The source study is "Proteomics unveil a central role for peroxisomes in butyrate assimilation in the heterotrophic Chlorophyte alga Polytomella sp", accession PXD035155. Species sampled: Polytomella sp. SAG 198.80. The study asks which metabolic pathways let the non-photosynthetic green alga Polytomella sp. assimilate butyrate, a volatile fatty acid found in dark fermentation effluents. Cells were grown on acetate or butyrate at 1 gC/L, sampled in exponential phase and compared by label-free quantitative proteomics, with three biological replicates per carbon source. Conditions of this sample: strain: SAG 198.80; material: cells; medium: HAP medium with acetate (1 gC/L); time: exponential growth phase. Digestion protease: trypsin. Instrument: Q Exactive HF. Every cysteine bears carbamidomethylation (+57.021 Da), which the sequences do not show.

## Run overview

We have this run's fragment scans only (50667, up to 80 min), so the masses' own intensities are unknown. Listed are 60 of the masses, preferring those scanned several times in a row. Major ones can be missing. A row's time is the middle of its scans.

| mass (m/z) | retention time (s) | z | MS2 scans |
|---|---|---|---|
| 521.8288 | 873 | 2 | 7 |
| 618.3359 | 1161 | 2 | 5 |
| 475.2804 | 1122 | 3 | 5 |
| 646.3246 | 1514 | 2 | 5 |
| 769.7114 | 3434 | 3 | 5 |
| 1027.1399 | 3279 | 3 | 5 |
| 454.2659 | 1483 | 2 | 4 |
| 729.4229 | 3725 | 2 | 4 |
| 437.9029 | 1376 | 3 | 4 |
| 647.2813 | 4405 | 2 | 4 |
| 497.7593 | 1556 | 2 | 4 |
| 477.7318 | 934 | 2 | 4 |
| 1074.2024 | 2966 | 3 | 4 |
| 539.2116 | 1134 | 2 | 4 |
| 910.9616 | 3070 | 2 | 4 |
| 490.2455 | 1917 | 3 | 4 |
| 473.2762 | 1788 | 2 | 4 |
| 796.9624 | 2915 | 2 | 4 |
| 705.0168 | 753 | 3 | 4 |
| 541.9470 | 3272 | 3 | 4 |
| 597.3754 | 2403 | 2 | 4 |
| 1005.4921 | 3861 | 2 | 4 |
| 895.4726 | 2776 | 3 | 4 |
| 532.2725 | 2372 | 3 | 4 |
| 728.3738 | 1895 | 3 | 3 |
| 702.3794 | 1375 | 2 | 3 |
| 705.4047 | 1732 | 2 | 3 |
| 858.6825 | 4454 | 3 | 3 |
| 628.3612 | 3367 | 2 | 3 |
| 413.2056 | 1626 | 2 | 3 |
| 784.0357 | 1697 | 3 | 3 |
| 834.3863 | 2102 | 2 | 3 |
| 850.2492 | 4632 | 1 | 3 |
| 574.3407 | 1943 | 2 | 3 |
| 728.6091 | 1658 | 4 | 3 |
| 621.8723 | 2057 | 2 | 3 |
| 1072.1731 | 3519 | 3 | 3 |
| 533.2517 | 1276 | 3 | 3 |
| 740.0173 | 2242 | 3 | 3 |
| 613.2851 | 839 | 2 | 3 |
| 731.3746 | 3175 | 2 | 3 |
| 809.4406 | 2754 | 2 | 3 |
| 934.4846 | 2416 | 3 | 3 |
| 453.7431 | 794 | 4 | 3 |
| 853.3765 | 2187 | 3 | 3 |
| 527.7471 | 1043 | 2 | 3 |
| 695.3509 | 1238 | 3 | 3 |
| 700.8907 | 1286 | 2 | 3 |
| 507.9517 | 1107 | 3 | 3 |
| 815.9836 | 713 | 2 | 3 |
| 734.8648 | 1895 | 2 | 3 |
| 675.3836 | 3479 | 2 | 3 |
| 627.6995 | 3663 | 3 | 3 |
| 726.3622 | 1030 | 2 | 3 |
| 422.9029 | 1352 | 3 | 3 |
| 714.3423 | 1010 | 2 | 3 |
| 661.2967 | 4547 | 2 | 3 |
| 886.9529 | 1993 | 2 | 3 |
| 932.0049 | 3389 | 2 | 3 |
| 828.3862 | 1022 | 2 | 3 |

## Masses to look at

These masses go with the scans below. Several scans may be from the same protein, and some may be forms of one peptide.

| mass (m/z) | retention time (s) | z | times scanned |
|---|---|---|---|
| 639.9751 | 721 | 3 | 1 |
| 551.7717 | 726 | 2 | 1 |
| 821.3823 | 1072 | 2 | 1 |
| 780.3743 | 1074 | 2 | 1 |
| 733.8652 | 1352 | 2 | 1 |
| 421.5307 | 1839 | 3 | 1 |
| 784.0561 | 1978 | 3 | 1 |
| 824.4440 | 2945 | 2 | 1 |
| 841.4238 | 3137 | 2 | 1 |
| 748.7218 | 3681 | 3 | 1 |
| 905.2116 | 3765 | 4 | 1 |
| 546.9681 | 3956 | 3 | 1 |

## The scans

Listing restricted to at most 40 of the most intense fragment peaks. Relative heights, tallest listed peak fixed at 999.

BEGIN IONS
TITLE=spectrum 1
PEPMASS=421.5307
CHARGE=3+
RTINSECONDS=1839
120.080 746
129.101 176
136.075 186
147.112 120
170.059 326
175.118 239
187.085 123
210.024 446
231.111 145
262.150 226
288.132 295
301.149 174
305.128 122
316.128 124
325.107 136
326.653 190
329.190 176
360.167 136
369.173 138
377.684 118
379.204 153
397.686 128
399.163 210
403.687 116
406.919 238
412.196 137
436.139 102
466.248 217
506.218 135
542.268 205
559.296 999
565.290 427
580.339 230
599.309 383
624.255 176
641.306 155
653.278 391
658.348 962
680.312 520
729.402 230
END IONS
Candidate sequences: no peptide assigned

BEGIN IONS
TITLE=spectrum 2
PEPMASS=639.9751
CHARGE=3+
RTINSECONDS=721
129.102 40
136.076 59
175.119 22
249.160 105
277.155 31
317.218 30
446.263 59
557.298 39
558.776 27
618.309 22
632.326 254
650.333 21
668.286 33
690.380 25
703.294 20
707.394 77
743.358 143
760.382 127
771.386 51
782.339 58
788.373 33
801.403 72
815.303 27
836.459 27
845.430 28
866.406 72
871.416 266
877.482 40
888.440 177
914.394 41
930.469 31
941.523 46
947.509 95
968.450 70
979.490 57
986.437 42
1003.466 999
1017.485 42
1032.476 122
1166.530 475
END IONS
Candidate sequences:
1) ASDDKDAVHLTDSVETSK: 90%
Fragment matches:
* 129.102 = y1-H2O
* 558.776 = y10^2
* 632.326 = y6-H2O
* 650.333 = y6
* 866.406 = y8
* 871.416 = y16-H2O^2
* 979.490 = y9

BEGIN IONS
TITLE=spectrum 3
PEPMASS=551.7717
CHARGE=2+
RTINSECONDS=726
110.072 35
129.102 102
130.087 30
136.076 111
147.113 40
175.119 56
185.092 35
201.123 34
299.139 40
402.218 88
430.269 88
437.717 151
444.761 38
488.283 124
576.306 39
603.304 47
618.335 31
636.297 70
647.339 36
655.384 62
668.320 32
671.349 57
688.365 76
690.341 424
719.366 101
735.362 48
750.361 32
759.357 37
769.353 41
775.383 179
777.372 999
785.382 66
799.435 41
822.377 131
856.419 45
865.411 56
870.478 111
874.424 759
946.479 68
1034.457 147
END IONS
Candidate sequences:
1) IDPSSDEAIR: 99%
Fragment matches:
* 175.119 = y1
* 185.092 = int PS
* 201.123 = a2
* 437.717 = y8^2
* 488.283 = y4
* 603.304 = y5
* 690.341 = y6
* 759.357 = y7-H2O
* 777.372 = y7
* 856.419 = y8-H2O
* 874.424 = y8

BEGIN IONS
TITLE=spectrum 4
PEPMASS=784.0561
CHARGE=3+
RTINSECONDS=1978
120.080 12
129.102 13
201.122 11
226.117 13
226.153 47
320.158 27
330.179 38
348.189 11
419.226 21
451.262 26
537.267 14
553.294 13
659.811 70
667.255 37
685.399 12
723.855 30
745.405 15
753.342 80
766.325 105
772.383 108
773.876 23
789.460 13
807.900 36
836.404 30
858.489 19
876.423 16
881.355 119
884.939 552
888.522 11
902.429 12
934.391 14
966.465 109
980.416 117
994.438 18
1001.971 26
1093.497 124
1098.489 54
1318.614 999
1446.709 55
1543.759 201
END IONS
Candidate sequences:
1) VTFAYPGAPKPQLVDVTCACR: 99%
Fragment matches:
* 120.080 = imm. F
* 201.122 = b2
* 226.117 = int PQ
* 226.153 = int PK
* 320.158 = int TFA
* 330.179 = b3-H2O
* 348.189 = b3
* 419.226 = b4
* 451.262 = int PKPQ
* 553.294 = int PQLVD
* 659.811 = y11^2
* 667.255 = y5
* 723.855 = y12^2
* 766.325 = y6
* 772.383 = y13^2
* 807.900 = y14^2
* 836.404 = y15^2
* 876.423 = y16-NH3^2
* 881.355 = y7
* 884.939 = y16^2
* 966.465 = y17^2
* 980.416 = y8
* 1093.497 = y9
* 1318.614 = y11
* 1446.709 = y12
* 1543.759 = y13

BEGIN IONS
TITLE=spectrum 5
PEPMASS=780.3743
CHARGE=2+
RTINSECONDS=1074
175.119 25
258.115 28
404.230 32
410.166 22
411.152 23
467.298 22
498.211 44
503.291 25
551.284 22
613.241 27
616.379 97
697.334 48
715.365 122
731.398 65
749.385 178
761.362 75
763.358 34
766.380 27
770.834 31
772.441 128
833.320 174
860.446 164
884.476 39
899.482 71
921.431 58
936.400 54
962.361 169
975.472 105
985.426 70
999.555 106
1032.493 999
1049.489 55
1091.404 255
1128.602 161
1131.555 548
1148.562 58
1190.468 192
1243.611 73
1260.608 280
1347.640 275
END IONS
Candidate sequences:
1) NPSEVGDEDLVASAR picked at isotope +1: 99%
Fragment matches:
* 175.119 = y1
* 404.230 = y4
* 410.166 = b4-H2O
* 411.152 = b4-NH3
* 503.291 = y5
* 616.379 = y6
* 731.398 = y7
* 860.446 = y8
* 975.472 = y9
* 1032.493 = y10
* 1131.555 = y11
* 1260.608 = y12
* 1347.640 = y13

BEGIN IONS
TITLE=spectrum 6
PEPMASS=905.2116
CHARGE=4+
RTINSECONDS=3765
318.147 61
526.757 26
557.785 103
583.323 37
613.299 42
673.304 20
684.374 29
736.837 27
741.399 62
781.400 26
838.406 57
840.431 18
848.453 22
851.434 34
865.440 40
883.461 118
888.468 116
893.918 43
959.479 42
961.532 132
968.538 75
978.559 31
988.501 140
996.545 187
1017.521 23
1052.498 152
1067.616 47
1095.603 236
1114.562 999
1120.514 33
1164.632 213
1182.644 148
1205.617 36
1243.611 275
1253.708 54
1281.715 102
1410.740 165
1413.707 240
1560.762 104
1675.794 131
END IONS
Candidate sequences:
1) GESAARPLTIVSVEQYLQDFGLEPEFGTHSAIR: 99%
Fragment matches:
* 557.785 = y10^2
* 583.323 = y5
* 613.299 = y11-H2O^2
* 684.374 = y6
* 741.399 = y7
* 838.406 = y15^2
* 851.434 = b16^2
* 883.461 = b9
* 888.468 = y8
* 893.918 = y16-NH3^2
* 996.545 = b10
* 1067.616 = a11
* 1095.603 = b11
* 1114.562 = y10
* 1164.632 = b12-H2O
* 1182.644 = b12
* 1243.611 = y11
* 1281.715 = b13
* 1410.740 = b14
* 1413.707 = y13
* 1560.762 = y14
* 1675.794 = y15

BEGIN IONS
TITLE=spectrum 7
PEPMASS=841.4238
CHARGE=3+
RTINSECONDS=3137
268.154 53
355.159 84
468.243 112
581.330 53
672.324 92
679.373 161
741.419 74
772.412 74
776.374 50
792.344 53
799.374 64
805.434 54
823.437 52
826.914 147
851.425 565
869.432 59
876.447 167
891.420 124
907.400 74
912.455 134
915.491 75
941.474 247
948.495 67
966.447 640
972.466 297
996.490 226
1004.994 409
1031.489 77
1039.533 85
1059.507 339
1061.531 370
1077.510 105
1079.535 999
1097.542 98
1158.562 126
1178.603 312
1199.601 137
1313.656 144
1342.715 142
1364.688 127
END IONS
Candidate sequences: not identified

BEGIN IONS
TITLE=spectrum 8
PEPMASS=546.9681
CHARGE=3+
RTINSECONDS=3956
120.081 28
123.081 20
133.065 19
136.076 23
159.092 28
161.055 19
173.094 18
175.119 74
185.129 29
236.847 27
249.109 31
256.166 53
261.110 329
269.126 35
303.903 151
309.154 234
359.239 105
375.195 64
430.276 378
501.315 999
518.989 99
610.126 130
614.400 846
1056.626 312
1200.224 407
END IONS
Candidate sequences:
1) ATNYLFDSLLAALAR: 90%
Fragment matches:
* 120.081 = imm. F
* 136.076 = imm. Y
* 173.094 = b2
* 175.119 = y1
* 185.129 = int LA
* 256.166 = int LAA
* 269.126 = b3-H2O
* 359.239 = y3
* 430.276 = y4
* 501.315 = y5
* 614.400 = y6

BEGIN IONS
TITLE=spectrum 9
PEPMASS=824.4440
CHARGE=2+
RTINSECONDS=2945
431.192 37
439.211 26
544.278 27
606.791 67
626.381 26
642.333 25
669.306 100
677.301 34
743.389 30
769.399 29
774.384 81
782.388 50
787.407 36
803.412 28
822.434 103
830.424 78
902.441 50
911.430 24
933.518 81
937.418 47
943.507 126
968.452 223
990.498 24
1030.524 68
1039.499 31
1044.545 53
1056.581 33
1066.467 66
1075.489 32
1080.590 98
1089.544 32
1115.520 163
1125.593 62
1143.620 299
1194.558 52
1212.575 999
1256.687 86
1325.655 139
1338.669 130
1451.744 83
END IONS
Candidate sequences:
1) VPLEEFTSGDLSILK: 90%
Fragment matches:
* 933.518 = y9
* 1075.489 = b10
* 1080.590 = y10
* 1338.669 = y12
* 1451.744 = y13

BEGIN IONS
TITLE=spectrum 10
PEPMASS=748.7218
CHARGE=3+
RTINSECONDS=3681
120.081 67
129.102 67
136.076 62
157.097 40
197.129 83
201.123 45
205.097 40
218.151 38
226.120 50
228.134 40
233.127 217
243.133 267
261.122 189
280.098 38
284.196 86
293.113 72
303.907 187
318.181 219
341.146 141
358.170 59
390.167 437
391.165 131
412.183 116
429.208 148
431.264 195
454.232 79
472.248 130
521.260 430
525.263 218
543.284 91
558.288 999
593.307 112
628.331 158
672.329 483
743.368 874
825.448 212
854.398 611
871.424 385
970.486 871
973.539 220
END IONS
Candidate sequences:
1) GVLSEAALAFESVVQANPQDAK: 90%
Fragment matches:
* 120.081 = imm. F
* 129.102 = a2
* 157.097 = b2
* 201.123 = y2-NH3
* 218.151 = y2
* 226.120 = int PQ
* 228.134 = int VQ
* 341.146 = int PQD
* 412.183 = int PQDA
* 558.288 = y5
* 628.331 = b7
* 672.329 = y6
* 743.368 = y7
* 854.398 = y8-NH3
* 871.424 = y8
* 970.486 = y9

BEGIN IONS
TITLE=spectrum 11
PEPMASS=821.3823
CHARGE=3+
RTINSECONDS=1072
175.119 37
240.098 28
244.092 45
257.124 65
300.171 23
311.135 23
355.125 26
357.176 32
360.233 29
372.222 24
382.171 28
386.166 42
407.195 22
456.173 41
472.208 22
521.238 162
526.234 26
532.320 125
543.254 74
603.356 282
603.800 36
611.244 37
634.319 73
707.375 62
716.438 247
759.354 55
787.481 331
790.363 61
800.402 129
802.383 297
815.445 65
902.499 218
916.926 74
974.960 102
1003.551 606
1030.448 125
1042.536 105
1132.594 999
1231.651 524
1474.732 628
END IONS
Candidate sequences:
1) AGQEQDGATEGGEVETDALATAGKR picked at isotope +1: 98%
Fragment matches:
* 175.119 = y1
* 240.098 = b3-NH3
* 244.092 = int QD
* 257.124 = b3
* 360.233 = y3
* 386.166 = b4
* 532.320 = y5
* 603.356 = y6
* 611.244 = b6-H2O
* 716.438 = y7
* 787.481 = y8
* 902.499 = y9
* 1003.551 = y10
* 1132.594 = y11
* 1231.651 = y12
* 1474.732 = y15

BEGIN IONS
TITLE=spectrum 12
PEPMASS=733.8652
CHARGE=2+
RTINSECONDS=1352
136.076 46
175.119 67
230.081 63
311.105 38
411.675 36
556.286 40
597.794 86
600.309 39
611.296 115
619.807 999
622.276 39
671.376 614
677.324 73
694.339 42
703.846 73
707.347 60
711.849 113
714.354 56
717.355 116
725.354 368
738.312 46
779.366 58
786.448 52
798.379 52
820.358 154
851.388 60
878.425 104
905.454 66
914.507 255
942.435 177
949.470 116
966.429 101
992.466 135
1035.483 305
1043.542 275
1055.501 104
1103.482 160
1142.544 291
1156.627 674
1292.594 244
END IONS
Candidate sequences:
1) YM[Oxidation]LEQQQILER: 99%
Fragment matches:
* 136.076 = imm. Y
* 175.119 = y1
* 311.105 = b2
* 725.354 = precursor-NH3^2
* 786.448 = y6
* 914.507 = y7
* 1043.542 = y8
* 1156.627 = y9
* 1292.594 = b10

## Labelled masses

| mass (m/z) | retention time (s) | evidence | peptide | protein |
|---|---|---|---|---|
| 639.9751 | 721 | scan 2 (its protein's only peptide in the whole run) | ASDDKDAVHLTDSVETSK | Uncharacterized protein (A0A7S0VHG2) (rests on one peptide) |
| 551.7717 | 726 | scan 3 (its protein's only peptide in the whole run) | IDPSSDEAIR | Uncharacterized protein (A0A7S0V7U5) (rests on one peptide) |
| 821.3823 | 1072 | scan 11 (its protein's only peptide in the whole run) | AGQEQDGATEGGEVETDALATAGKR picked at isotope +1 | Uncharacterized protein (A0A7S0V7U5) (rests on one peptide) |
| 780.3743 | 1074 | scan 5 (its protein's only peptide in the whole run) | NPSEVGDEDLVASAR picked at isotope +1 | Uncharacterized protein (A0A7S0V7U5) (rests on one peptide) |
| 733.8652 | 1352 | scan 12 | YM[Oxidation]LEQQQILER | Uncharacterized protein (A0A7S0YED7) |
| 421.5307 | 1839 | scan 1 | unassigned | - |
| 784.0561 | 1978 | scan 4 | VTFAYPGAPKPQLVDVTCACR | ABC transporter domain-containing protein (A0A7S0US55) |
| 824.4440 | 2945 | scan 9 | VPLEEFTSGDLSILK | Uncharacterized protein (A0A7S0YED7) |
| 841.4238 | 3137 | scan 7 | unassigned | - |
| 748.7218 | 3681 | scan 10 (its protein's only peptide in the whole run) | GVLSEAALAFESVVQANPQDAK | Peroxin-5 (A0A7S0UUS6) (rests on one peptide) |
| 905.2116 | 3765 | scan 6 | GESAARPLTIVSVEQYLQDFGLEPEFGTHSAIR | ABC transporter domain-containing protein (A0A7S0US55) |
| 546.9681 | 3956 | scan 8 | ATNYLFDSLLAALAR | Uncharacterized protein (A0A7S0YED7) |

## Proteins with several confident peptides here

- Scans 3, 5 and 11: 3 peptides of Uncharacterized protein (PPAR00522_LOCUS15713, A0A7S0V7U5, Polytomella parva). These scans cover residues 527-536, 1155-1169 and 1251-1275 of its 1527 residues.
- Scans 4 and 6: 2 peptides of ABC transporter domain-containing protein (PPAR00522_LOCUS4191, A0A7S0US55, Polytomella parva). These scans cover residues 375-395 and 558-590 of its 680 residues.
- Scans 8, 9 and 12: 3 peptides of Uncharacterized protein (PPAR00522_LOCUS8131, A0A7S0YED7, Polytomella parva). These scans cover residues 7-21, 51-65 and 182-192 of its 273 residues.